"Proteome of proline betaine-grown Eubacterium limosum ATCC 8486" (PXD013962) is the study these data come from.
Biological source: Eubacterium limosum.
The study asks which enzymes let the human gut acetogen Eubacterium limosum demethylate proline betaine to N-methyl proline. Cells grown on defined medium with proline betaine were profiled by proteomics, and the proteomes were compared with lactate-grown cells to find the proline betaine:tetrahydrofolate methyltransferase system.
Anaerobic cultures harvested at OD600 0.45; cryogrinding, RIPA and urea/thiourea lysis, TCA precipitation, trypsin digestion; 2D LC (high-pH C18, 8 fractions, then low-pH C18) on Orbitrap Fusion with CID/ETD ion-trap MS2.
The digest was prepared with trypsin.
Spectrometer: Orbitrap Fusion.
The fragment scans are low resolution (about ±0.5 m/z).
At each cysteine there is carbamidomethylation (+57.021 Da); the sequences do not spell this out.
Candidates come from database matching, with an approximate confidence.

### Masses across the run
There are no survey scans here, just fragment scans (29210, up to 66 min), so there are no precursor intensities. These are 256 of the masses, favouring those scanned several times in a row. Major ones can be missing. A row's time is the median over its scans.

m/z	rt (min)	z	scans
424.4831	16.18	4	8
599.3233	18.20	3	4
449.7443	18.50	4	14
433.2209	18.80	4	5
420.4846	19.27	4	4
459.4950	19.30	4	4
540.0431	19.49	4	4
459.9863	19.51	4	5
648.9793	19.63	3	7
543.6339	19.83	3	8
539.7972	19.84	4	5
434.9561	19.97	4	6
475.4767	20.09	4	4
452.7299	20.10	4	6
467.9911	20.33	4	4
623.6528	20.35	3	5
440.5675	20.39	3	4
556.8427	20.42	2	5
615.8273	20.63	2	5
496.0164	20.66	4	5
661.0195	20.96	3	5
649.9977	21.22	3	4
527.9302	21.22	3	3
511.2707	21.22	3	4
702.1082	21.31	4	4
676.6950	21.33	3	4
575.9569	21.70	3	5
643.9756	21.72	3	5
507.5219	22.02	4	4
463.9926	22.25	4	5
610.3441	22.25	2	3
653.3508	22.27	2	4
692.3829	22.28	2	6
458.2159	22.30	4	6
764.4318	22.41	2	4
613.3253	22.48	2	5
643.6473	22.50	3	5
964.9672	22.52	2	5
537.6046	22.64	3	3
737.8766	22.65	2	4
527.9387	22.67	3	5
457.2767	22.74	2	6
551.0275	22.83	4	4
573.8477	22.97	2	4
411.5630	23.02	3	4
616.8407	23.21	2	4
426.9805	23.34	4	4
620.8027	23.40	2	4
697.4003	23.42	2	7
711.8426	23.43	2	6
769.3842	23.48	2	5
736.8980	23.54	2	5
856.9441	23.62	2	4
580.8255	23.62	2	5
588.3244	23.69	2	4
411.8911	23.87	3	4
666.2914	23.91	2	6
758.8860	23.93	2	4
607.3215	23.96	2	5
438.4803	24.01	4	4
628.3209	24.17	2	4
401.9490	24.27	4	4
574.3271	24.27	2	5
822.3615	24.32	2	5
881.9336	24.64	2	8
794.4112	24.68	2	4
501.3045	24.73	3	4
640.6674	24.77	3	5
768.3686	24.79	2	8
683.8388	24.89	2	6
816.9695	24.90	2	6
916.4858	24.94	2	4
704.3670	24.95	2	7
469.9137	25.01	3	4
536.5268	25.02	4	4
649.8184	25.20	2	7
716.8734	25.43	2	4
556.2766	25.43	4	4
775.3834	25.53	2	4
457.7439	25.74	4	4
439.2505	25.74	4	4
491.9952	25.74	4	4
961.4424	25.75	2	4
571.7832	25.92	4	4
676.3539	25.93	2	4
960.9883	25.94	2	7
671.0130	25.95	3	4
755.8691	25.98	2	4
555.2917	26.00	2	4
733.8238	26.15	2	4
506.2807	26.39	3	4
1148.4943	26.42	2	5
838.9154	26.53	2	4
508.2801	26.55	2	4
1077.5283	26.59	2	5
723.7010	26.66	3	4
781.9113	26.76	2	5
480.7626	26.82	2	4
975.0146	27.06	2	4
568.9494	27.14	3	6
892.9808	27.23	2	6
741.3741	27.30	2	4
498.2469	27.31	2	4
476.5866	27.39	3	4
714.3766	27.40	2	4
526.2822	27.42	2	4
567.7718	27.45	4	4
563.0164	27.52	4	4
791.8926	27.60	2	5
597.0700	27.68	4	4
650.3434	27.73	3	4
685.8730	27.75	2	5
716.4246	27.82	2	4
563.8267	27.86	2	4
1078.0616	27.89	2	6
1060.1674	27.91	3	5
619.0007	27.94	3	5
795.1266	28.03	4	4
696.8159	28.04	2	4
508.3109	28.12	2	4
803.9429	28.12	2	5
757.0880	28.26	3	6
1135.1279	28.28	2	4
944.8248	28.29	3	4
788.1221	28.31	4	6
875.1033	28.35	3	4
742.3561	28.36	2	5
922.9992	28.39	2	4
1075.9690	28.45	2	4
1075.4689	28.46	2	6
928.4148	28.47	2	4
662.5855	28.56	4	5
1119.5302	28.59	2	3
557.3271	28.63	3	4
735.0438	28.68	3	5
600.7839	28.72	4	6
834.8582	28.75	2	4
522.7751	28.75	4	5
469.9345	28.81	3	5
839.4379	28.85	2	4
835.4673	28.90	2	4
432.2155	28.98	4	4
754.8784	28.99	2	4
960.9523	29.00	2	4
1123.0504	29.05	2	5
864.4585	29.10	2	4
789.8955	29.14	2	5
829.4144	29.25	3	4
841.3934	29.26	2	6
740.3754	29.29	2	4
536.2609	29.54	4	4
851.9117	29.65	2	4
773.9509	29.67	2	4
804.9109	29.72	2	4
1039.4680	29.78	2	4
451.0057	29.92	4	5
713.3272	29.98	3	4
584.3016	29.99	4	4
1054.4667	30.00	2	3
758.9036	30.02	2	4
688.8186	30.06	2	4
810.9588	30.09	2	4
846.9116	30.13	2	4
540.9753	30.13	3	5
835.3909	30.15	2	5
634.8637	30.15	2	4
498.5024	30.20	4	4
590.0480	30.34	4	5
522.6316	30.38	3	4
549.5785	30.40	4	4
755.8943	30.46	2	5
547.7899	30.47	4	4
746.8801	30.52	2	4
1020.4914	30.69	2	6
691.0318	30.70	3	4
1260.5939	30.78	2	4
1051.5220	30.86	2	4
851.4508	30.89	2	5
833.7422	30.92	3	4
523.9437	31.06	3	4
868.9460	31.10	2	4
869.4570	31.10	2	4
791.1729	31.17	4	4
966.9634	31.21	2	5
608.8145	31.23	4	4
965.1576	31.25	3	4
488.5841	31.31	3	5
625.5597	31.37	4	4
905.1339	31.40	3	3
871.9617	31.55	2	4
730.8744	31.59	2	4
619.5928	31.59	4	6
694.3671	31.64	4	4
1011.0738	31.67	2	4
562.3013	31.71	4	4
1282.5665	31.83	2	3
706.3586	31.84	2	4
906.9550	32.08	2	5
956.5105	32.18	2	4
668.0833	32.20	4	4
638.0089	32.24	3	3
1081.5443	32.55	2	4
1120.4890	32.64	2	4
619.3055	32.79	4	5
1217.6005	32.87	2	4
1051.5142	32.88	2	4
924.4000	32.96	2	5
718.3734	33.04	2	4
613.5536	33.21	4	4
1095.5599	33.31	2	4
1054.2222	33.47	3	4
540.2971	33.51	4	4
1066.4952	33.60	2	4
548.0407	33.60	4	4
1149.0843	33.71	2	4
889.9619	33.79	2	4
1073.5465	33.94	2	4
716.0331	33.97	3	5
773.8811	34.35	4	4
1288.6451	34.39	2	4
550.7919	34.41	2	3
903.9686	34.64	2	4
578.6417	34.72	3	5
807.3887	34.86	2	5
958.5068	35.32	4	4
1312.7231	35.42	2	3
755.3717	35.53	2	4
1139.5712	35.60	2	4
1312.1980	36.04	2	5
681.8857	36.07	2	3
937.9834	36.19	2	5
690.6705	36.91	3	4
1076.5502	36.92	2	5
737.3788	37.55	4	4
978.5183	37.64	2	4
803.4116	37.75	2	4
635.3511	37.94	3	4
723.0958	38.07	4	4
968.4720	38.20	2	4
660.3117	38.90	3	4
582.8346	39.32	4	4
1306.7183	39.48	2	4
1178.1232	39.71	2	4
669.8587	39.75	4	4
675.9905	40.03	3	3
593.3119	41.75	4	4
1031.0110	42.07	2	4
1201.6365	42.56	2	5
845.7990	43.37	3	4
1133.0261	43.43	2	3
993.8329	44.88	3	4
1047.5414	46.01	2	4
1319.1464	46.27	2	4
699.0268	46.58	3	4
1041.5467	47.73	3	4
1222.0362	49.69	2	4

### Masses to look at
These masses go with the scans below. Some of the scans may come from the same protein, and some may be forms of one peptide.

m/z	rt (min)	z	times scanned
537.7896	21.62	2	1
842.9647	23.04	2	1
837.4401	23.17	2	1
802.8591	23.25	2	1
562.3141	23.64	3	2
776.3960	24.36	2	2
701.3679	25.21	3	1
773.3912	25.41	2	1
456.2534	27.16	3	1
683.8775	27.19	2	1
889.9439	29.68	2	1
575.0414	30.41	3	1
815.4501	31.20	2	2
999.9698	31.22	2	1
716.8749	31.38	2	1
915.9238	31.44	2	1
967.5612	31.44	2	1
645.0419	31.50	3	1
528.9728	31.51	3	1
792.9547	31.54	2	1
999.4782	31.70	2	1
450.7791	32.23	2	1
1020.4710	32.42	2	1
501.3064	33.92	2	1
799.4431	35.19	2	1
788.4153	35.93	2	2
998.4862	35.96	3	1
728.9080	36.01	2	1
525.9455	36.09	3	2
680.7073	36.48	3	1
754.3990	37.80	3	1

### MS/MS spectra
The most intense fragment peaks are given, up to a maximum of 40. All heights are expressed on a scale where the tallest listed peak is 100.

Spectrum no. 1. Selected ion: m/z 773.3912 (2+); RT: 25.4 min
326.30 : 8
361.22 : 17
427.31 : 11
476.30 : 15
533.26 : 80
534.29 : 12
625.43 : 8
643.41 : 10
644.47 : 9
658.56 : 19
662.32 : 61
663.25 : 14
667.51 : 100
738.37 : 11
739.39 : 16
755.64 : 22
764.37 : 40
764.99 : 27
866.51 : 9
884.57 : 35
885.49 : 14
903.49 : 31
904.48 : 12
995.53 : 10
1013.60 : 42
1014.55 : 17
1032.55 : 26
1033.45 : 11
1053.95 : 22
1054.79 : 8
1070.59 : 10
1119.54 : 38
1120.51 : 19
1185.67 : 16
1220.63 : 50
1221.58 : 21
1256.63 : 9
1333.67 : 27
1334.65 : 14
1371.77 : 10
Interpretation: IVLTSEQIEGDADR
Probability correct: 99%
Protein: Pyruvate kinase (B2M23_14070, A0AAC9QVP6)
Identified fragments:
361.22 → y3
476.30 → y4
533.26 → y5
662.32 → y6
903.49 → y8
1032.55 → y9
1119.54 → y10
1220.63 → y11
1333.67 → y12
667.51 → y12++
326.30 → b3
427.31 → b4
643.41 → b6
884.57 → b8
1013.60 → b9
1070.59 → b10
1185.67 → b11
1256.63 → b12
1371.77 → b13
658.56 → y12-H2O++
625.43 → b6-H2O
866.51 → b8-H2O
995.53 → b9-H2O
764.37 → precursor-H2O++
534.29 → y5 isotope
663.25 → y6 isotope
904.48 → y8 isotope
1033.45 → y9 isotope
1120.51 → y10 isotope
1221.58 → y11 isotope
1334.65 → y12 isotope

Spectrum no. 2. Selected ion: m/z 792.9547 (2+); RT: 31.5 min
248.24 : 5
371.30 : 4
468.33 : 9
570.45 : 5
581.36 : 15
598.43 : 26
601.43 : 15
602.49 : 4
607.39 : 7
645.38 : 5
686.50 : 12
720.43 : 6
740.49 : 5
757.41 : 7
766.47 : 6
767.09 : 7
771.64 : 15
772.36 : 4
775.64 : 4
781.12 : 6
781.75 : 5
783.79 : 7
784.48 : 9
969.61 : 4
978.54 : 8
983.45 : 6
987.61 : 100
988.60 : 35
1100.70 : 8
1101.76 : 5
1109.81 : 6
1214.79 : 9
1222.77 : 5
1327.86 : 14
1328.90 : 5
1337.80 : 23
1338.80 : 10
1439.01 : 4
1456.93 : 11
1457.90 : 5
Interpretation: KELNIPVALMLDTK
Probability correct: 99%
Protein: Pyruvate kinase (B2M23_14070, A0AAC9QVP6)
Identified fragments:
248.24 → y2
607.39 → y5
720.43 → y6
987.61 → y9
1100.70 → y10
1214.79 → y11
1327.86 → y12
1456.93 → y13
371.30 → b3
598.43 → b5
978.54 → b9
1109.81 → b10
1222.77 → b11
1337.80 → b12
969.61 → y9-H2O
468.33 → b4-NH3
581.36 → b5-NH3
570.45 → a5
766.47 → a7
988.60 → y9 isotope
1101.76 → y10 isotope
1328.90 → y12 isotope
1338.80 → b12 isotope
1457.90 → y13 isotope

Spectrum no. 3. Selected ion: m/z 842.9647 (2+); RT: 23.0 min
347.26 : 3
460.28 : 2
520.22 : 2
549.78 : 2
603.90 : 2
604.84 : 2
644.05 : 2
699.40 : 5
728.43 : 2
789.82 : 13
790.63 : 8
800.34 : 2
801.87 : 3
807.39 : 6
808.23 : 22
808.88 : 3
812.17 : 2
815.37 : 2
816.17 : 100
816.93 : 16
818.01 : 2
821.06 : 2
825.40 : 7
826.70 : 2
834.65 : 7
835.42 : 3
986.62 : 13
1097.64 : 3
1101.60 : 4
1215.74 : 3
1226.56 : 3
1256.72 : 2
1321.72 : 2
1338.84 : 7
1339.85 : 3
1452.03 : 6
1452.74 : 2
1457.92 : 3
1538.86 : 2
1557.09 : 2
Interpretation: KVLENN[+0.9840]GGGNIQIISK
Probability correct: 98%
Protein: Pyruvate kinase (B2M23_14070, A0AAC9QVP6)
Identified fragments:
347.26 → y3
460.28 → y4
986.62 → y10
1101.60 → y11
1215.74 → y12
1457.92 → y14
699.40 → b6
1097.64 → b11
1338.84 → b13
1452.03 → b14
1321.72 → b13-NH3
728.43 → a7
1339.85 → b13 isotope

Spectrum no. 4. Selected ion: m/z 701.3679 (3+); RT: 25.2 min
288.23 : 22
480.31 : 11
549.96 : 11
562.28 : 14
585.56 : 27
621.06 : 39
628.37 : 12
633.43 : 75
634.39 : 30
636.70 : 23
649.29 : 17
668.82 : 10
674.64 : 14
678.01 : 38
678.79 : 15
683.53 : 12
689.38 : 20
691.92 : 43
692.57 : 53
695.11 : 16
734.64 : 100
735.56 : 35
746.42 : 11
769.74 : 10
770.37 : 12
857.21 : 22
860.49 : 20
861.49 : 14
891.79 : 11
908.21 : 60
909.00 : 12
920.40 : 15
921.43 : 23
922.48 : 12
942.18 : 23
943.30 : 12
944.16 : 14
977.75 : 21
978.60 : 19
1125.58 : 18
Interpretation: unassigned

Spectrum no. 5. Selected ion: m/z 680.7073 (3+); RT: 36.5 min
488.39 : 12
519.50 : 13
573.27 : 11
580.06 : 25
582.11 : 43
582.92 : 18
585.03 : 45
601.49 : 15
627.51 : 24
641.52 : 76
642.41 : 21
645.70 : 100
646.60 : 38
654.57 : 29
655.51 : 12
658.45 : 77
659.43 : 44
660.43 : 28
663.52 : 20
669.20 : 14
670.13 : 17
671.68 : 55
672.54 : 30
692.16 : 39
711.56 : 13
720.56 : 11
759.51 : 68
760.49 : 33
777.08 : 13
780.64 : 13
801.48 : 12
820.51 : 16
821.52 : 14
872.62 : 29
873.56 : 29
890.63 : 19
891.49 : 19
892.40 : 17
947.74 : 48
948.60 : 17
Interpretation: IQVEHTISEMITGIDLIK
Probability correct: 99%
Protein: Biotin carboxylase (accC, A0ABT5UJ75)
Identified fragments:
488.39 → y4
601.49 → y5
658.45 → y6
759.51 → y7
872.62 → y8
519.50 → b9++
585.03 → b10++
641.52 → b11++
692.16 → b12++
720.56 → b13++
947.74 → b17++
711.56 → b13-H2O++
777.08 → b14++ or y14-H2O++
760.49 → y7 isotope

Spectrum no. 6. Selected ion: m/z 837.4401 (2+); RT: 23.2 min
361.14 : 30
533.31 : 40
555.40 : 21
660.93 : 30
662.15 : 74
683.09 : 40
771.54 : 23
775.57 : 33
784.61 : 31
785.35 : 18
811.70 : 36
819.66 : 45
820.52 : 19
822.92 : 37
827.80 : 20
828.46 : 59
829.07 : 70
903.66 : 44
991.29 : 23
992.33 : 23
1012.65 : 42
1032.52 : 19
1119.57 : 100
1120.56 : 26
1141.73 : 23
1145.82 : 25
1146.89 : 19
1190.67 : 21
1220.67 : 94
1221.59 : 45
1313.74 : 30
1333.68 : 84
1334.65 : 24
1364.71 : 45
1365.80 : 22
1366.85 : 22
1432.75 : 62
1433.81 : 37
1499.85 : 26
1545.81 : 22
Against scan 1, the neutral mass is about 128.10 Da heavier. Shared peaks include that scan's y3, y5, y6, y8, y9, y10, y11 and y12. Moved by the same mass: scan 1's b4 to 555.40 (b5 here), b6 to 771.54 (b7 here), b8 to 1012.65 (b9 here), b9 to 1141.73 (b10 here), b11 to 1313.74 (b12 here).
Interpretation: KIVLTSEQIEGDADR
Probability correct: 99%
Protein: Pyruvate kinase (B2M23_14070, A0AAC9QVP6)
Identified fragments:
361.14 → y3
533.31 → y5
662.15 → y6
775.57 → y7
903.66 → y8
1032.52 → y9
1119.57 → y10
1220.67 → y11
1333.68 → y12
1432.75 → y13
1545.81 → y14
555.40 → b5
771.54 → b7
1012.65 → b9
1141.73 → b10
1313.74 → b12
1499.85 → b14
828.46 → precursor-H2O++
1120.56 → y10 isotope
1221.59 → y11 isotope
1334.65 → y12 isotope
1433.81 → y13 isotope

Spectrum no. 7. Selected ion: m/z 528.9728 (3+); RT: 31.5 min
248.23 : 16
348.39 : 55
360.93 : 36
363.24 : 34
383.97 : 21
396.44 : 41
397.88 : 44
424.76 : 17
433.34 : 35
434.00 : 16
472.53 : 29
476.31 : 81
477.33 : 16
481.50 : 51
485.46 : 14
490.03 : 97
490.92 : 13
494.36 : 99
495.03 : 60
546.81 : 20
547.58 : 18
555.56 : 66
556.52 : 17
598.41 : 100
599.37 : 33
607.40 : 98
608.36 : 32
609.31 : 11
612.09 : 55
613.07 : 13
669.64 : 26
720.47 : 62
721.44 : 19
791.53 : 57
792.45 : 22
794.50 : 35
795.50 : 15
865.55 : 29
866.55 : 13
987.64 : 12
Same neutral mass as scan 2, in a different charge state and at about the same time. Recurring here: that scan's b5, y2, y5, y6 and y9.
Interpretation: KELNIPVALMLDTK
Probability correct: 99%
Protein: Pyruvate kinase (B2M23_14070, A0AAC9QVP6)
Identified fragments:
248.23 → y2
363.24 → y3
476.31 → y4
607.40 → y5
720.47 → y6
360.93 → y6++
791.53 → y7
396.44 → y7++
987.64 → y9
494.36 → y9++
598.41 → b5
348.39 → b6++
794.50 → b7
397.88 → b7++
865.55 → b8
433.34 → b8++
490.03 → b9++
555.56 → b10++
612.09 → b11++
669.64 → b12++
485.46 → b4 or y9-H2O++
546.81 → b10-NH3++ or b10-H2O++
477.33 → y4 isotope
599.37 → b5 isotope
608.36 → y5 isotope
721.44 → y6 isotope
792.45 → y7 isotope
795.50 → b7 isotope
866.55 → b8 isotope

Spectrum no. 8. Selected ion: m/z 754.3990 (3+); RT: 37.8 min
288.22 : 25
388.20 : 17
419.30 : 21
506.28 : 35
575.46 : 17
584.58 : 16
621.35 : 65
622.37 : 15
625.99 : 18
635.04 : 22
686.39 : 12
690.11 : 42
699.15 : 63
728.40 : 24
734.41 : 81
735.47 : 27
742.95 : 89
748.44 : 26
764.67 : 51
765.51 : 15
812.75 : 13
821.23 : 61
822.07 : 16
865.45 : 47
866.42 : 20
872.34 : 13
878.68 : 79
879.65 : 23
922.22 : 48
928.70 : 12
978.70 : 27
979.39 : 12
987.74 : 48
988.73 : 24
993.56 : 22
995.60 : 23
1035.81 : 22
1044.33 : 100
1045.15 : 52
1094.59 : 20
Interpretation: CNLLGKPVITATQMLDSMIR
Probability correct: 99%
Protein: Pyruvate kinase (B2M23_14070, A0AAC9QVP6)
Identified fragments:
288.22 → y2
419.30 → y3
506.28 → y4
621.35 → y5
734.41 → y6
865.45 → y7
993.56 → y8
1094.59 → y9
388.20 → b3
686.39 → b6
995.60 → b9
584.58 → b11++
635.04 → b12++
699.15 → b13++
764.67 → b14++
821.23 → b15++
878.68 → b16++
922.22 → b17++
987.74 → b18++
1044.33 → b19++
928.70 → y17-H2O++
575.46 → b11-H2O++
690.11 → b13-H2O++ or y12++
748.44 → precursor-H2O+++
622.37 → y5 isotope
735.47 → y6 isotope
866.42 → y7 isotope

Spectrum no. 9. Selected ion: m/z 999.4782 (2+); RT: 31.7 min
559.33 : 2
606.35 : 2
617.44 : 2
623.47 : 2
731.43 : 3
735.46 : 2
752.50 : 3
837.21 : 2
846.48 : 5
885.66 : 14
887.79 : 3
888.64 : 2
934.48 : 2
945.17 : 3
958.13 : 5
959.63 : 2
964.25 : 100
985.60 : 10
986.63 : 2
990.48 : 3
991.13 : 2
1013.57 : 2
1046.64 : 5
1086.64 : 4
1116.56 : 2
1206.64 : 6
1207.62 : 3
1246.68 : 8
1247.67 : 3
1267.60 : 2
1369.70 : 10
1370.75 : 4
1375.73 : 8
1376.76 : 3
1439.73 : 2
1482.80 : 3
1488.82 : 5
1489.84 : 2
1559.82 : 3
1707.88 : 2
Interpretation: IDGTEIYCSIDNGGVLGSK
Probability correct: 99%
Protein: Pyruvate kinase (B2M23_14070, A0AAC9QVP6)
Identified fragments:
617.44 → y7
731.43 → y8
846.48 → y9
959.63 → y10
1046.64 → y11
1206.64 → y12
1369.70 → y13
1482.80 → y14
885.66 → y17++
1267.60 → b11
1707.88 → b16
934.48 → b8-H2O
990.48 → precursor-H2O++
1207.62 → y12 isotope
1370.75 → y13 isotope

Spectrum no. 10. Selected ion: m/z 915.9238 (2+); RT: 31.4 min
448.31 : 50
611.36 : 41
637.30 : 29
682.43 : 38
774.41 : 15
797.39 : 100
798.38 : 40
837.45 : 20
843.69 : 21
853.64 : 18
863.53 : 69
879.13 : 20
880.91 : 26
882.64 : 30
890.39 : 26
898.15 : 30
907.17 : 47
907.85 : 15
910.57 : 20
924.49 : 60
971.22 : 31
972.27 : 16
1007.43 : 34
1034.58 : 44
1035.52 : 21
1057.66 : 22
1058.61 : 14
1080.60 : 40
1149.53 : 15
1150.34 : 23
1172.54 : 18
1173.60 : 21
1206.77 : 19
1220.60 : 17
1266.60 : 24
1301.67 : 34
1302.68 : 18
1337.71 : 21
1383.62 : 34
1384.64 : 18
Interpretation: IAESEEDFIDAYTTAR
Probability correct: 99%
Protein: Biotin carboxylase (accC, A0ABT5UJ75)
Identified fragments:
448.31 → y4
611.36 → y5
682.43 → y6
797.39 → y7
910.57 → y8
1057.66 → y9
1172.54 → y10
1301.67 → y11
774.41 → b7
1034.58 → b9
1149.53 → b10
1220.60 → b11
1383.62 → b12
907.17 → precursor-H2O++
798.38 → y7 isotope
1035.52 → b9 isotope
1058.61 → y9 isotope
1302.68 → y11 isotope
1384.64 → b12 isotope

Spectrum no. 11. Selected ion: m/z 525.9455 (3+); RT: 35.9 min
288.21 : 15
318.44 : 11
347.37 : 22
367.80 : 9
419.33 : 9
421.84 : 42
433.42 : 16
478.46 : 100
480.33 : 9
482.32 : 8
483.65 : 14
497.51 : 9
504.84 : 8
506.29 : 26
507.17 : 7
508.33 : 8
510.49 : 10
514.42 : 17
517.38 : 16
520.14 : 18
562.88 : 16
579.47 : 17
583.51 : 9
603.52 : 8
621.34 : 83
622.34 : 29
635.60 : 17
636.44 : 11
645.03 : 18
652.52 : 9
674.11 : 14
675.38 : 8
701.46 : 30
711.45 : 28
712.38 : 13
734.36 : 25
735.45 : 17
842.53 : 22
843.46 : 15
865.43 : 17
Against scan 8, this peptide measures about 685.36 Da lighter. The peaks in common include that scan's y2, y3, y4, y5, y6 and y7. Shifted by that mass, divided by the ion's charge: scan 8's b14++ to 421.84 (b8++ here), b15++ to 478.46 (b9++ here), b17++ to 579.47 (b11++ here), b18++ to 645.03 (b12++ here), b19++ to 701.46 (b13++ here).
Interpretation: PVITATQMLDSMIR
Probability correct: 99%
Protein: Pyruvate kinase (B2M23_14070, A0AAC9QVP6)
Identified fragments:
288.21 → y2
419.33 → y3
506.29 → y4
621.34 → y5
734.36 → y6
367.80 → y6++
865.43 → y7
433.42 → y7++
497.51 → y8++
482.32 → b5
711.45 → b7
842.53 → b8
421.84 → b8++
478.46 → b9++
579.47 → b11++
645.03 → b12++
701.46 → b13++
347.37 → b7-H2O++
583.51 → y10++ or b6
520.14 → precursor-H2O+++
507.17 → y4 isotope
622.34 → y5 isotope
712.38 → b7 isotope
843.46 → b8 isotope

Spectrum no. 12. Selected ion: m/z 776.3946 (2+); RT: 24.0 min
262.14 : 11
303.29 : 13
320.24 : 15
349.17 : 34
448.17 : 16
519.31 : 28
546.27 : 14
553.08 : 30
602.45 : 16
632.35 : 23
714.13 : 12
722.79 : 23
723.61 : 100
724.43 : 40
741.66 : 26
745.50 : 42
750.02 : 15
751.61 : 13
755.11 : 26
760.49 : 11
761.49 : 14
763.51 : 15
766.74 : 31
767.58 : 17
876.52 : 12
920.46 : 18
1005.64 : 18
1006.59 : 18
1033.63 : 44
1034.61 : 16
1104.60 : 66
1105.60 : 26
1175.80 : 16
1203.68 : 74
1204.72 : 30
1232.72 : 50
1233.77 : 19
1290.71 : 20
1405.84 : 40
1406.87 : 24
Interpretation: YRPECTILAVSDK
Probability correct: 99%
Protein: Pyruvate kinase (B2M23_14070, A0AAC9QVP6)
Identified fragments:
262.14 → y2
349.17 → y3
448.17 → y4
519.31 → y5
632.35 → y6
745.50 → y7
1006.59 → y9
1232.72 → y11
320.24 → b2
546.27 → b4
920.46 → b7
1033.63 → b8
1104.60 → b9
553.08 → b9++
1203.68 → b10
602.45 → b10++
1290.71 → b11
1405.84 → b12
303.29 → b2-NH3
1034.61 → b8 isotope
1105.60 → b9 isotope
1204.72 → b10 isotope
1233.77 → y11 isotope
1406.87 → b12 isotope

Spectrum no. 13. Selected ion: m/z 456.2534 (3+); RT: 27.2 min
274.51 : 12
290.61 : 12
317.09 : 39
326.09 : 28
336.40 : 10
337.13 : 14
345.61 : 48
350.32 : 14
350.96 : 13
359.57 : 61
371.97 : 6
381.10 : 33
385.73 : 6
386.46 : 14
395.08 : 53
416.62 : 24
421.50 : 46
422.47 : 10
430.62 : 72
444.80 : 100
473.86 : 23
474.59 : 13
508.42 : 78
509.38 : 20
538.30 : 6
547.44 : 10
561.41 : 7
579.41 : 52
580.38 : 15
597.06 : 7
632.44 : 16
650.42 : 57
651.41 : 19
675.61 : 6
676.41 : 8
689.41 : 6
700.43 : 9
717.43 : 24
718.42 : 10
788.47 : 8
Interpretation: QKVDFVAASFVR
Probability correct: 99%
Protein: Pyruvate kinase (B2M23_14070, A0AAC9QVP6)
Identified fragments:
508.42 → y4
579.41 → y5
650.42 → y6
326.09 → y6++
717.43 → b6
359.57 → b6++
788.47 → b7
395.08 → b7++
430.62 → b8++
473.86 → b9++
597.06 → b11++
561.41 → y5-H2O
632.44 → y6-H2O
700.43 → b6-NH3
350.32 → b6-H2O++
385.73 → b7-H2O++
538.30 → b10-H2O++
421.50 → y3 or b8-H2O++
509.38 → y4 isotope
580.38 → y5 isotope
651.41 → y6 isotope
718.42 → b6 isotope

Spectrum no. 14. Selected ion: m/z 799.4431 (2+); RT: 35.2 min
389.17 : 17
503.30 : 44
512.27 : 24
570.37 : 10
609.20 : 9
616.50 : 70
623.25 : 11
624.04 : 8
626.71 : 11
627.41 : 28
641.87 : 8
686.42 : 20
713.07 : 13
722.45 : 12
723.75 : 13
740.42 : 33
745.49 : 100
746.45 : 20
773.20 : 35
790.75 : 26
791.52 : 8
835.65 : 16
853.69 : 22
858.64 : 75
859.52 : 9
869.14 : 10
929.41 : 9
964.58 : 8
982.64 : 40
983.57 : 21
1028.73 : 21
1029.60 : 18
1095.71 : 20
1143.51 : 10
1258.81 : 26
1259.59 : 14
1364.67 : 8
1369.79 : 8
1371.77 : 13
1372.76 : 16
Interpretation: ILIDDGLIELNVDR
Probability correct: 99%
Protein: Pyruvate kinase (B2M23_14070, A0AAC9QVP6)
Identified fragments:
389.17 → y3
503.30 → y4
616.50 → y5
745.49 → y6
858.64 → y7
1028.73 → y9
1143.51 → y10
1258.81 → y11
1371.77 → y12
686.42 → y12++
570.37 → b5
627.41 → b6
740.42 → b7
853.69 → b8
982.64 → b9
1095.71 → b10
722.45 → b7-H2O
835.65 → b8-H2O
964.58 → b9-H2O
790.75 → precursor-H2O++
746.45 → y6 isotope
859.52 → y7 isotope
983.57 → b9 isotope

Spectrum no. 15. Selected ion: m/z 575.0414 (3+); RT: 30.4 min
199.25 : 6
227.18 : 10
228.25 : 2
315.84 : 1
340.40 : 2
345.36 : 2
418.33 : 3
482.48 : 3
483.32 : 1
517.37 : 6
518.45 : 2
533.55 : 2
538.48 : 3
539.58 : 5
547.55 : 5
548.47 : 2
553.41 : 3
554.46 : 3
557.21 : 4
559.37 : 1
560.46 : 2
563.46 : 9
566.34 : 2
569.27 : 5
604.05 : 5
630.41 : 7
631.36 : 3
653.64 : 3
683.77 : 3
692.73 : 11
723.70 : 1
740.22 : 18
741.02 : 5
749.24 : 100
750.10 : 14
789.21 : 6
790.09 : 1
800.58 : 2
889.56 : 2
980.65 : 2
Interpretation: LILTKPVGTGIIVSAIK
Probability correct: 99%
Protein: Selenide, water dikinase (selD, A0ABT5UQ96)
Identified fragments:
418.33 → y4
517.37 → y5
630.41 → y6
800.58 → y8
692.73 → y14++
749.24 → y15++
227.18 → b2
980.65 → b10
547.55 → b11++
604.05 → b12++
653.64 → b13++
789.21 → b16++
740.22 → y15-H2O++
538.48 → b11-H2O++
199.25 → a2
518.45 → y5 isotope
631.36 → y6 isotope

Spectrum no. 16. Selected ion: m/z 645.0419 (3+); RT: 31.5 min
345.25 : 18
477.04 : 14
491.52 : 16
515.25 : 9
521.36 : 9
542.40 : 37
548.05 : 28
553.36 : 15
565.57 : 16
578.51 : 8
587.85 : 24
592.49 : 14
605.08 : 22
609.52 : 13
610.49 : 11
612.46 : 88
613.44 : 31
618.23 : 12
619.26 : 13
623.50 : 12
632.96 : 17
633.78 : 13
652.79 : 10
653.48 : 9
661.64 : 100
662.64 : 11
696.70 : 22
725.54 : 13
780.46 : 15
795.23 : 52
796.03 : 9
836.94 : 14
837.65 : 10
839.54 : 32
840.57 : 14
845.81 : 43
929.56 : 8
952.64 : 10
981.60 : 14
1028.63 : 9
Interpretation: KSVNIPNVEINLPGLTPK
Probability correct: 90%
Protein: Pyruvate kinase (B2M23_14070, A0AAC9QVP6)
Identified fragments:
345.25 → y3
515.25 → y5
612.46 → y6
725.54 → y7
839.54 → y8
952.64 → y9
477.04 → y9++
696.70 → y13++
542.40 → b5
981.60 → b9
491.52 → b9++
548.05 → b10++
605.08 → b11++
661.64 → b12++
795.23 → b15++
845.81 → b16++
613.44 → y6 isotope
840.57 → y8 isotope

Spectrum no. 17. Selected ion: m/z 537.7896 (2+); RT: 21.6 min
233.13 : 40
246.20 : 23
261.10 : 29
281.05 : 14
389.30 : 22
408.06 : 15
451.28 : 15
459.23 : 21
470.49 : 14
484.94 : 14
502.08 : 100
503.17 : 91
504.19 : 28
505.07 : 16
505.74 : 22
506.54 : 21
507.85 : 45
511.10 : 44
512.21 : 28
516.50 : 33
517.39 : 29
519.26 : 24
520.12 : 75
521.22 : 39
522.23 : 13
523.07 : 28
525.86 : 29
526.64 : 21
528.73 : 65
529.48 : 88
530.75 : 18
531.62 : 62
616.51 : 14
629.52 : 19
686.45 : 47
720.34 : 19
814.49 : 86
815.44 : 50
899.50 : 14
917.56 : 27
Interpretation: M[+15.9949]IQGGLNVAR
Probability correct: 99%
Protein: Pyruvate kinase (B2M23_14070, A0AAC9QVP6)
Identified fragments:
246.20 → y2
459.23 → y4
629.52 → y6
686.45 → y7
814.49 → y8
408.06 → y8++
261.10 → b2
389.30 → b3
233.13 → a2
528.73 → precursor-H2O++
815.44 → y8 isotope

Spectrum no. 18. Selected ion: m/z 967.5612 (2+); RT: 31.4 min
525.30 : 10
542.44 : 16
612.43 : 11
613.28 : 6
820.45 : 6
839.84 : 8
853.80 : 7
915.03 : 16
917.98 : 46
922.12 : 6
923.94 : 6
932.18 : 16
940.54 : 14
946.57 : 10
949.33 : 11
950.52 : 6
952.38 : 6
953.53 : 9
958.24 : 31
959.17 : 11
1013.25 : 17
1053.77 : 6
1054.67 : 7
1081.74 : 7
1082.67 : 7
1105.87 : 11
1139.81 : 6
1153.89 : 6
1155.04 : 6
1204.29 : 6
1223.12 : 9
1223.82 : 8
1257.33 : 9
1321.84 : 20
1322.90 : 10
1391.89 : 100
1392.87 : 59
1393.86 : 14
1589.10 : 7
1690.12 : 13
Interpretation: KSVNIPNVEINLPGLTPK isolated at M+1
Probability correct: 90%
Protein: Pyruvate kinase (B2M23_14070, A0AAC9QVP6)
Identified fragments:
612.43 → y6
1081.74 → y10
1391.89 → y13
542.44 → b5
1321.84 → b12
1589.10 → b15
1690.12 → b16
525.30 → b5-NH3
953.53 → a9
958.24 → precursor-H2O++
1322.90 → b12 isotope
1392.87 → y13 isotope

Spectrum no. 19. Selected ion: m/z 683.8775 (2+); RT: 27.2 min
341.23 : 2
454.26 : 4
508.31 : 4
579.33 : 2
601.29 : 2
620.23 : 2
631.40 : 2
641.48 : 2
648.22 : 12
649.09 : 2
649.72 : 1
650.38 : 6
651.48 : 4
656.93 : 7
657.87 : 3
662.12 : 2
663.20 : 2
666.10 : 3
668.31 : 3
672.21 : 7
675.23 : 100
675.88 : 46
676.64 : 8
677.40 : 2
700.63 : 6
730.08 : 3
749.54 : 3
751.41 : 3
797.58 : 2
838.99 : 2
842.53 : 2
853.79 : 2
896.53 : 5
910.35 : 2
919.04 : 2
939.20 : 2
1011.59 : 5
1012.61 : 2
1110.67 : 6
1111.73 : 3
The same neutral mass as scan 13, at another charge and at about the same time. Recurring here: scan 13's y4, y5 and y6.
Interpretation: QKVDFVAASFVR
Probability correct: 99%
Protein: Pyruvate kinase (B2M23_14070, A0AAC9QVP6)
Identified fragments:
508.31 → y4
579.33 → y5
650.38 → y6
749.54 → y7
896.53 → y8
1011.59 → y9
1110.67 → y10
454.26 → b4-NH3
601.29 → b5-NH3
675.23 → precursor-H2O++
1012.61 → y9 isotope
1111.73 → y10 isotope

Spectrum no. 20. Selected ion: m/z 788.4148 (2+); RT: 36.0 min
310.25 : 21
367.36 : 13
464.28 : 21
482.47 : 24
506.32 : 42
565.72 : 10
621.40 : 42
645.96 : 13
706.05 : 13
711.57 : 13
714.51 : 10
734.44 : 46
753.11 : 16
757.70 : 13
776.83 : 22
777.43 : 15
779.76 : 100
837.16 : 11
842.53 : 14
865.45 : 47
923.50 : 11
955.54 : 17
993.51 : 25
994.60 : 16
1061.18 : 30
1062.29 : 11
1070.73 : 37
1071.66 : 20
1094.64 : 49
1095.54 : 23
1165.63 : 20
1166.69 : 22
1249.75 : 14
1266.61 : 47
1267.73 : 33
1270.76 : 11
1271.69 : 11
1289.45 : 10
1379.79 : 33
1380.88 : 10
The same neutral mass as scan 11, at another charge and at about the same time. Shared peaks include scan 11's b5, b7, b8, y4, y5, y6 and y7.
Interpretation: PVITATQMLDSMIR
Probability correct: 99%
Protein: Pyruvate kinase (B2M23_14070, A0AAC9QVP6)
Identified fragments:
506.32 → y4
621.40 → y5
734.44 → y6
865.45 → y7
993.51 → y8
1094.64 → y9
1165.63 → y10
1266.61 → y11
1379.79 → y12
310.25 → b3
482.47 → b5
711.57 → b7
842.53 → b8
955.54 → b9
1070.73 → b10
464.28 → b5-H2O
1270.76 → b12-H2O
779.76 → precursor-H2O++
994.60 → y8 isotope
1071.66 → b10 isotope
1095.54 → y9 isotope
1267.73 → y11 isotope
1380.88 → y12 isotope

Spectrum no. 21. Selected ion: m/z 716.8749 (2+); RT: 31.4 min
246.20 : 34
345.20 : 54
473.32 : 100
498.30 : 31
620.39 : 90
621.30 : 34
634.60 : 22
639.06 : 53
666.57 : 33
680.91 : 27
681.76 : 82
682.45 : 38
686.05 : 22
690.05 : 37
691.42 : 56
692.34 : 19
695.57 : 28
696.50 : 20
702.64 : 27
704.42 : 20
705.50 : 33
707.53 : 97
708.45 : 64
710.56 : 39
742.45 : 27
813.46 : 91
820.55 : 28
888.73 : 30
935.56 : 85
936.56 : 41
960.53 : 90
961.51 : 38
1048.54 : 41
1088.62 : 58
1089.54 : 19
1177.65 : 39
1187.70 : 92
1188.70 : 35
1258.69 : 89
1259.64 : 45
Interpretation: GVVELDEAFQVAR
Probability correct: 99%
Protein: Biotin carboxylase (accC, A0ABT5UJ75)
Identified fragments:
246.20 → y2
345.20 → y3
473.32 → y4
620.39 → y5
691.42 → y6
820.55 → y7
935.56 → y8
1048.54 → y9
1177.65 → y10
639.06 → y11++
498.30 → b5
742.45 → b7
813.46 → b8
960.53 → b9
1088.62 → b10
1187.70 → b11
1258.69 → b12
621.30 → y5 isotope
692.34 → y6 isotope
936.56 → y8 isotope
961.51 → b9 isotope
1089.54 → b10 isotope
1188.70 → b11 isotope
1259.64 → b12 isotope

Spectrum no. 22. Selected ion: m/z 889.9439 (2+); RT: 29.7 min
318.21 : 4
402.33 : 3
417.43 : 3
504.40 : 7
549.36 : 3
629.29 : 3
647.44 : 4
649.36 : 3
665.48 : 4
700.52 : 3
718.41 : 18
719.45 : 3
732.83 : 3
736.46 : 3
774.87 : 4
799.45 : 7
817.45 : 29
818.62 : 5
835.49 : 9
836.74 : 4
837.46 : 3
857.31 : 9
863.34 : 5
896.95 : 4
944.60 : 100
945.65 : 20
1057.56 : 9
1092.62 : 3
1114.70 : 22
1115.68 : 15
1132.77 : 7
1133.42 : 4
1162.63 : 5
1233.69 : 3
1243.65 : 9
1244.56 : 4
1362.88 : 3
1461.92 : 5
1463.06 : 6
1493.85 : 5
Interpretation: VSVSYEGLPDDLSVGNK
Probability correct: 99%
Protein: Pyruvate kinase (B2M23_14070, A0AAC9QVP6)
Identified fragments:
318.21 → y3
417.43 → y4
504.40 → y5
944.60 → y9
1057.56 → y10
1114.70 → y11
1243.65 → y12
1493.85 → y14
665.48 → b6
835.49 → b8
1162.63 → b11
1362.88 → b13
1461.92 → b14
647.44 → b6-H2O
817.45 → b8-H2O
818.62 → b8-H2O isotope
945.65 → y9 isotope
1115.68 → y11 isotope
1244.56 → y12 isotope
1463.06 → b14 isotope

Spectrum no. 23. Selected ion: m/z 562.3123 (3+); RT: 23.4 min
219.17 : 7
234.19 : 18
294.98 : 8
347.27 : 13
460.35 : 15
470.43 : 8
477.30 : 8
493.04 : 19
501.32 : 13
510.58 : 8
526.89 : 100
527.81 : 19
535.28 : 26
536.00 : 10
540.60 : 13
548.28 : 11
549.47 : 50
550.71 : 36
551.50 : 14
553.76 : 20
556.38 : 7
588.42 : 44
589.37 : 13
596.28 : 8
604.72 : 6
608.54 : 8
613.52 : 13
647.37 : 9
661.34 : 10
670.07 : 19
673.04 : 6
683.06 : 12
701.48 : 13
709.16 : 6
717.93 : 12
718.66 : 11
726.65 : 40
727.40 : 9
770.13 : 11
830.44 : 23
Interpretation: KVLENN[+0.9840]GGGNIQIISK
Probability correct: 70%
Runners-up: KVLEN[+0.9840]NGGGNIQIISK (15%); KVLENNGGGN[+0.9840]IQIISK (10%)
The fragments leave the site open.
Protein: Pyruvate kinase (B2M23_14070, A0AAC9QVP6)
Identified fragments under the best match:
234.19 → y2
347.27 → y3
460.35 → y4
588.42 → y5
294.98 → y5++
701.48 → y6
608.54 → y12++
673.04 → y13++
470.43 → b4
493.04 → b10++
549.47 → b11++
613.52 → b12++
670.07 → b13++
726.65 → b14++
661.34 → b13-NH3++ or b13-H2O++
770.13 → b15++ or y15-H2O++
589.37 → y5 isotope

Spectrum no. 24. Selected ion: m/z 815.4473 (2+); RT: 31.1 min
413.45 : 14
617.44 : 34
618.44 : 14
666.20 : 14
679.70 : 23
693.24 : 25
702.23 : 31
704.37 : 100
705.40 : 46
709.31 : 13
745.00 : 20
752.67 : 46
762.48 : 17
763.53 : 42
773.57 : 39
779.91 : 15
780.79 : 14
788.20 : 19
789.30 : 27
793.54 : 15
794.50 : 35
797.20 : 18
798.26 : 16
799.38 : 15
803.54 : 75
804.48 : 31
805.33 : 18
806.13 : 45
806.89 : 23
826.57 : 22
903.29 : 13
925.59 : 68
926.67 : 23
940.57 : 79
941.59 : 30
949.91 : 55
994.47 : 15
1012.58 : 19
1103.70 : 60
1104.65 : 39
Interpretation: unidentified

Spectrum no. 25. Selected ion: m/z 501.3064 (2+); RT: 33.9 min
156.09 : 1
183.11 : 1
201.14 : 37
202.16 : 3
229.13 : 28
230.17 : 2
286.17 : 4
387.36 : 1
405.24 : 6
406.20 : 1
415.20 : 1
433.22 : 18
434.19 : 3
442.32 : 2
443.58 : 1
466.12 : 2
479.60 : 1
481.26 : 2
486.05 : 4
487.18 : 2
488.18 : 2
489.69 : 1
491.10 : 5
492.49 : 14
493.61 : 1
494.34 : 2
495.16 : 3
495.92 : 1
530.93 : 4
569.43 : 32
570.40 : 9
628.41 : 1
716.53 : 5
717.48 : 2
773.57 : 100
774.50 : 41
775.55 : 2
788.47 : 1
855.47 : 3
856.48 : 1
Interpretation: DIGFPVLIK
Probability correct: 99%
Protein: Biotin carboxylase (accC, A0ABT5UJ75)
Identified fragments:
569.43 → y5
716.53 → y6
773.57 → y7
229.13 → b2
286.17 → b3
433.22 → b4
855.47 → b8
201.14 → a2
405.24 → a4
492.49 → precursor-H2O++
434.19 → b4 isotope
570.40 → y5 isotope
717.48 → y6 isotope
774.50 → y7 isotope
856.48 → b8 isotope

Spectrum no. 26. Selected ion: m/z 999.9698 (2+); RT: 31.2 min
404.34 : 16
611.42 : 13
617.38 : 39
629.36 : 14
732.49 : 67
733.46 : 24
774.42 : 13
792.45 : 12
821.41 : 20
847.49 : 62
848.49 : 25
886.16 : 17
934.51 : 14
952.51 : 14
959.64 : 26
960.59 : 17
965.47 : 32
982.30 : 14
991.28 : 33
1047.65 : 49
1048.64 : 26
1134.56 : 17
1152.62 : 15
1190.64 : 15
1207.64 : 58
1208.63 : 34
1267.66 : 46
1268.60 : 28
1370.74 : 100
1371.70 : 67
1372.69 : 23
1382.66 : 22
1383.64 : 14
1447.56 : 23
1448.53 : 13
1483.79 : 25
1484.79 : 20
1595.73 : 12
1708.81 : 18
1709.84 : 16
Interpretation: IDGTEIYCSIDN[+0.9840]GGVLGSK
Probability correct: 99%
Protein: Pyruvate kinase (B2M23_14070, A0AAC9QVP6)
Identified fragments:
404.34 → y4
617.38 → y7
732.49 → y8
847.49 → y9
960.59 → y10
1047.65 → y11
1207.64 → y12
1370.74 → y13
1483.79 → y14
886.16 → y17++
629.36 → b6
792.45 → b7
952.51 → b8
1152.62 → b10
1267.66 → b11
1382.66 → b12
1595.73 → b15
1708.81 → b16
1190.64 → y12-NH3
611.42 → b6-H2O
774.42 → b7-H2O
934.51 → b8-H2O
1134.56 → b10-H2O
991.28 → precursor-H2O++
733.46 → y8 isotope
848.49 → y9 isotope
1048.64 → y11 isotope
1208.63 → y12 isotope
1268.60 → b11 isotope
1371.70 → y13 isotope
1383.64 → b12 isotope
1484.79 → y14 isotope
1709.84 → b16 isotope

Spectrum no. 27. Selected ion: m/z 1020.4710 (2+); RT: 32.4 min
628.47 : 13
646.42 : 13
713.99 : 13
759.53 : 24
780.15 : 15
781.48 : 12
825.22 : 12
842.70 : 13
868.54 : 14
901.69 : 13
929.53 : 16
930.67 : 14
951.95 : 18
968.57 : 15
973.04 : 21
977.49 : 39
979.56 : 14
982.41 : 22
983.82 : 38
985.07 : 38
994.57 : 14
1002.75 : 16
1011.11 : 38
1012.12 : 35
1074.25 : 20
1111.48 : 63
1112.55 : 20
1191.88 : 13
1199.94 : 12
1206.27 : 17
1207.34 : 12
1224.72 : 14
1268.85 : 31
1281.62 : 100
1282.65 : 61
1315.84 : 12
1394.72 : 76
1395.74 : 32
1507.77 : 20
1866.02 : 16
Interpretation: GCDSLIIGLENSDDAAAYR
Probability correct: 99%
Protein: Selenide, water dikinase (selD, A0ABT5UQ96)
Identified fragments:
781.48 → y7
868.54 → y8
982.41 → y9
1111.48 → y10
1224.72 → y11
1281.62 → y12
1394.72 → y13
1507.77 → y14
646.42 → b6
759.53 → b7
929.53 → b9
1866.02 → b18
628.47 → b6-H2O
1011.11 → precursor-H2O++
1112.55 → y10 isotope
1282.65 → y12 isotope
1395.74 → y13 isotope

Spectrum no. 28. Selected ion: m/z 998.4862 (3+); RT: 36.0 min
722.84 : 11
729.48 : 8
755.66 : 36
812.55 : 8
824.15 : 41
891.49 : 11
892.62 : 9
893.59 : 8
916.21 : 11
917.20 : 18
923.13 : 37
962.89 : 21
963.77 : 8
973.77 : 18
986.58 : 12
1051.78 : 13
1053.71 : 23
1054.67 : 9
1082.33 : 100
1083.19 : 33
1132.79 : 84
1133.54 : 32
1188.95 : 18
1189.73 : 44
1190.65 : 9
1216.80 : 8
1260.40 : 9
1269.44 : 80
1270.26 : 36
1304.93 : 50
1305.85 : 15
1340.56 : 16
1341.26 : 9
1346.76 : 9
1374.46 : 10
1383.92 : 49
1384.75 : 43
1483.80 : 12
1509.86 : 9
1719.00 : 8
Interpretation: ILSAACLTGCDAIHPGFGFLSENPAFAR isolated at M+1
Probability correct: 98%
Protein: Biotin carboxylase (accC, A0ABT5UJ75)
Identified fragments:
891.49 → y8
1509.86 → y14
824.15 → y15++
916.21 → y17++
973.77 → y18++
1053.71 → y19++
1082.33 → y20++
1132.79 → y21++
1188.95 → y22++
1269.44 → y23++
1304.93 → y24++
1340.56 → y25++
1383.92 → y26++
923.13 → y26+++
729.48 → b7
1346.76 → b13
1483.80 → b14
1051.78 → b20++
1216.80 → b23++
1374.46 → b26++
812.55 → b8-H2O
755.66 → y14++ or y21+++

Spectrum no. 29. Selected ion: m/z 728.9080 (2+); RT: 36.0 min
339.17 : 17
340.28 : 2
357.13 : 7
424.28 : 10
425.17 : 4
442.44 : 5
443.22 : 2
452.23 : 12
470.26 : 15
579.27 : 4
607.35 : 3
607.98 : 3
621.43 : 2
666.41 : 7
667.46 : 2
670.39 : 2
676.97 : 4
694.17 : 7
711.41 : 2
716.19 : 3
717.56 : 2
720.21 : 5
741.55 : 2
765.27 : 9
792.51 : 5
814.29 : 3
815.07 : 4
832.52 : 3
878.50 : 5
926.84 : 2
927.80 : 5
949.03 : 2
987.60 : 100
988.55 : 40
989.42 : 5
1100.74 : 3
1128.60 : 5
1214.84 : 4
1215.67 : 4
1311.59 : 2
Relative to scan 2, this peptide measures about 128.09 Da lighter. The peaks in common include scan 2's y5, y9, y10 and y11. Moved by the same mass: that scan's b5 to 470.26 (b4 here).
Interpretation: ELNIPVALMLDTK
Probability correct: 99%
Protein: Pyruvate kinase (B2M23_14070, A0AAC9QVP6)
Identified fragments:
607.35 → y5
987.60 → y9
1100.74 → y10
1214.84 → y11
607.98 → y11++
357.13 → b3
470.26 → b4
666.41 → b6
339.17 → b3-H2O
452.23 → b4-H2O
832.52 → b8-H2O
667.46 → b6 isotope
988.55 → y9 isotope

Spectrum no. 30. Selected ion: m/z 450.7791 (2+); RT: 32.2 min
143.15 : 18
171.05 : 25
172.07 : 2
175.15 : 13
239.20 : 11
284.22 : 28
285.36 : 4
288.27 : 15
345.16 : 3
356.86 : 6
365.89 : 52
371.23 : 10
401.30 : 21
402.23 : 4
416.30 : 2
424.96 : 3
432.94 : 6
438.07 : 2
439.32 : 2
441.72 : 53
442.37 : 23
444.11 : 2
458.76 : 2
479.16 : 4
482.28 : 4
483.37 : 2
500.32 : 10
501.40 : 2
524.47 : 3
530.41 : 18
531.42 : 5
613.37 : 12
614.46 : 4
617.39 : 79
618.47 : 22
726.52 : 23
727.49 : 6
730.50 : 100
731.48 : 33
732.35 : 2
Interpretation: GILSEILR
Probability correct: 99%
Protein: Selenide, water dikinase (selD, A0ABT5UQ96)
Identified fragments:
175.15 → y1
288.27 → y2
401.30 → y3
530.41 → y4
617.39 → y5
730.50 → y6
365.89 → y6++
171.05 → b2
284.22 → b3
371.23 → b4
500.32 → b5
613.37 → b6
726.52 → b7
482.28 → b5-H2O
143.15 → a2
441.72 → precursor-H2O++
402.23 → y3 isotope
501.40 → b5 isotope
531.42 → y4 isotope
614.46 → b6 isotope
618.47 → y5 isotope
727.49 → b7 isotope
731.48 → y6 isotope

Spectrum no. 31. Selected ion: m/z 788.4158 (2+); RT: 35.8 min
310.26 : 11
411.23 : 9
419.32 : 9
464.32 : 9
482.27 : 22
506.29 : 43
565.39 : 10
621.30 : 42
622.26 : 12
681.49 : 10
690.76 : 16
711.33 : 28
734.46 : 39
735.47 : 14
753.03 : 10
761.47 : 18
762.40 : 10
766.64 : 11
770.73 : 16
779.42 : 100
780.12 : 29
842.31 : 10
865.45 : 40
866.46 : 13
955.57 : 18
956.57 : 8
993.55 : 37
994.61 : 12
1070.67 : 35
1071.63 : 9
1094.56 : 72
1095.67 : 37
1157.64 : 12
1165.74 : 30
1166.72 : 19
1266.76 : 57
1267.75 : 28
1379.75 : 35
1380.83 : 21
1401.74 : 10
The same precursor as scan 20 and at about the same time. The peaks in common include that scan's y5, y6, y7, y8, y9, y10, y11 and y12.
Interpretation: PVITATQMLDSMIR
Probability correct: 99%
Protein: Pyruvate kinase (B2M23_14070, A0AAC9QVP6)
Identified fragments:
419.32 → y3
506.29 → y4
621.30 → y5
734.46 → y6
865.45 → y7
993.55 → y8
1094.56 → y9
1165.74 → y10
1266.76 → y11
1379.75 → y12
310.26 → b3
411.23 → b4
482.27 → b5
711.33 → b7
955.57 → b9
1070.67 → b10
1157.64 → b11
1401.74 → b13
681.49 → y12-H2O++
464.32 → b5-H2O
565.39 → b6-H2O
779.42 → precursor-H2O++
622.26 → y5 isotope
735.47 → y6 isotope
866.46 → y7 isotope
956.57 → b9 isotope
994.61 → y8 isotope
1071.63 → b10 isotope
1095.67 → y9 isotope
1166.72 → y10 isotope
1267.75 → y11 isotope
1380.83 → y12 isotope

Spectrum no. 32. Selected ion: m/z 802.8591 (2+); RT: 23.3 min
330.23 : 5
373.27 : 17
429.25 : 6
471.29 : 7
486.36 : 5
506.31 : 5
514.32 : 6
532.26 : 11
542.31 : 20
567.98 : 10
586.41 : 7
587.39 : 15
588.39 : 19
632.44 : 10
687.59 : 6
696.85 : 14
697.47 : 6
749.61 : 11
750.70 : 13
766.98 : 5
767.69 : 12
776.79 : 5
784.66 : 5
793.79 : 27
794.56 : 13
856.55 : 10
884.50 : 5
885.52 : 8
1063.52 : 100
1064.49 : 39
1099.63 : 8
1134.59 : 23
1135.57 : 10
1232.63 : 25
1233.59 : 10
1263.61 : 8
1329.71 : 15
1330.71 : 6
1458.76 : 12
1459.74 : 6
Interpretation: IVEEAPCCCLPEK
Probability correct: 99%
Protein: Biotin carboxylase (accC, A0ABT5UJ75)
Identified fragments:
373.27 → y3
486.36 → y4
1063.52 → y8
532.26 → y8++
1134.59 → y9
567.98 → y9++
1263.61 → y10
632.44 → y10++
696.85 → y11++
471.29 → b4
542.31 → b5
1232.63 → b10
1329.71 → b11
1458.76 → b12
514.32 → a5
793.79 → precursor-H2O++
1064.49 → y8 isotope
1135.57 → y9 isotope
1233.59 → b10 isotope
1330.71 → b11 isotope
1459.74 → b12 isotope

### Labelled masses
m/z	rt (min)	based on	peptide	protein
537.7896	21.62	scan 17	M[+15.9949]IQGGLNVAR	Pyruvate kinase (A0AAC9QVP6)
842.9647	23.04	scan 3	KVLENN[+0.9840]GGGNIQIISK	Pyruvate kinase (A0AAC9QVP6)
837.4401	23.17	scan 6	KIVLTSEQIEGDADR	Pyruvate kinase (A0AAC9QVP6)
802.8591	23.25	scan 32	IVEEAPCCCLPEK	accC
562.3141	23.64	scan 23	KVLENN[+0.9840]GGGNIQIISK (site uncertain)	Pyruvate kinase (A0AAC9QVP6)
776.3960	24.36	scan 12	YRPECTILAVSDK	Pyruvate kinase (A0AAC9QVP6)
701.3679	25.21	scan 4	unassigned	-
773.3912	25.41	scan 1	IVLTSEQIEGDADR	Pyruvate kinase (A0AAC9QVP6)
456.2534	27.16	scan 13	QKVDFVAASFVR	Pyruvate kinase (A0AAC9QVP6)
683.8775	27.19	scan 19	QKVDFVAASFVR	Pyruvate kinase (A0AAC9QVP6)
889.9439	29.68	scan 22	VSVSYEGLPDDLSVGNK	Pyruvate kinase (A0AAC9QVP6)
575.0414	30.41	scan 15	LILTKPVGTGIIVSAIK	selD
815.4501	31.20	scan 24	unassigned	-
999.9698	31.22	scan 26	IDGTEIYCSIDN[+0.9840]GGVLGSK	Pyruvate kinase (A0AAC9QVP6)
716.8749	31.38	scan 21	GVVELDEAFQVAR	accC
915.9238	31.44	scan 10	IAESEEDFIDAYTTAR	accC
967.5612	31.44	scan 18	KSVNIPNVEINLPGLTPK isolated at M+1	Pyruvate kinase (A0AAC9QVP6)
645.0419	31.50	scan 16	KSVNIPNVEINLPGLTPK	Pyruvate kinase (A0AAC9QVP6)
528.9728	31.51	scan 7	KELNIPVALMLDTK	Pyruvate kinase (A0AAC9QVP6)
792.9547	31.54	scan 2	KELNIPVALMLDTK	Pyruvate kinase (A0AAC9QVP6)
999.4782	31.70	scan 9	IDGTEIYCSIDNGGVLGSK	Pyruvate kinase (A0AAC9QVP6)
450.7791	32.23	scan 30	GILSEILR	selD
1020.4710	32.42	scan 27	GCDSLIIGLENSDDAAAYR	selD
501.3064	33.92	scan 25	DIGFPVLIK	accC
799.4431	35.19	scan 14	ILIDDGLIELNVDR	Pyruvate kinase (A0AAC9QVP6)
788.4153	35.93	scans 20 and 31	PVITATQMLDSMIR	Pyruvate kinase (A0AAC9QVP6)
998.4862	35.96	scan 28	ILSAACLTGCDAIHPGFGFLSENPAFAR isolated at M+1	accC
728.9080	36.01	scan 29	ELNIPVALMLDTK	Pyruvate kinase (A0AAC9QVP6)
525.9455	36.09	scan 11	PVITATQMLDSMIR	Pyruvate kinase (A0AAC9QVP6)
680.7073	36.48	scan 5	IQVEHTISEMITGIDLIK	accC
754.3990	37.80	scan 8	CNLLGKPVITATQMLDSMIR	Pyruvate kinase (A0AAC9QVP6)

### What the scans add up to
- Scans 1, 2, 3, 6, 7, 8, 9, 11, 12, 13, 14, 16, 17, 18, 19, 20, 22, 23, 26, 29 and 31: 14 peptides of Pyruvate kinase (B2M23_14070, A0AAC9QVP6). These scans cover residues 23-32, 55-68, 89-171, 182-193, 203-218, 265-284 and 388-400 of its 580 residues.
- Scans 5, 10, 21, 25, 28 and 32: 6 peptides of Biotin carboxylase (accC, A0ABT5UJ75). These scans cover residues 66-93, 136-157, 169-184, 237-249 and 292-309 of its 454 residues.
- Scans 15, 27 and 30: 3 peptides of Selenide, water dikinase (selD, A0ABT5UQ96). These scans cover residues 38-56, 115-122 and 173-189 of its 348 residues.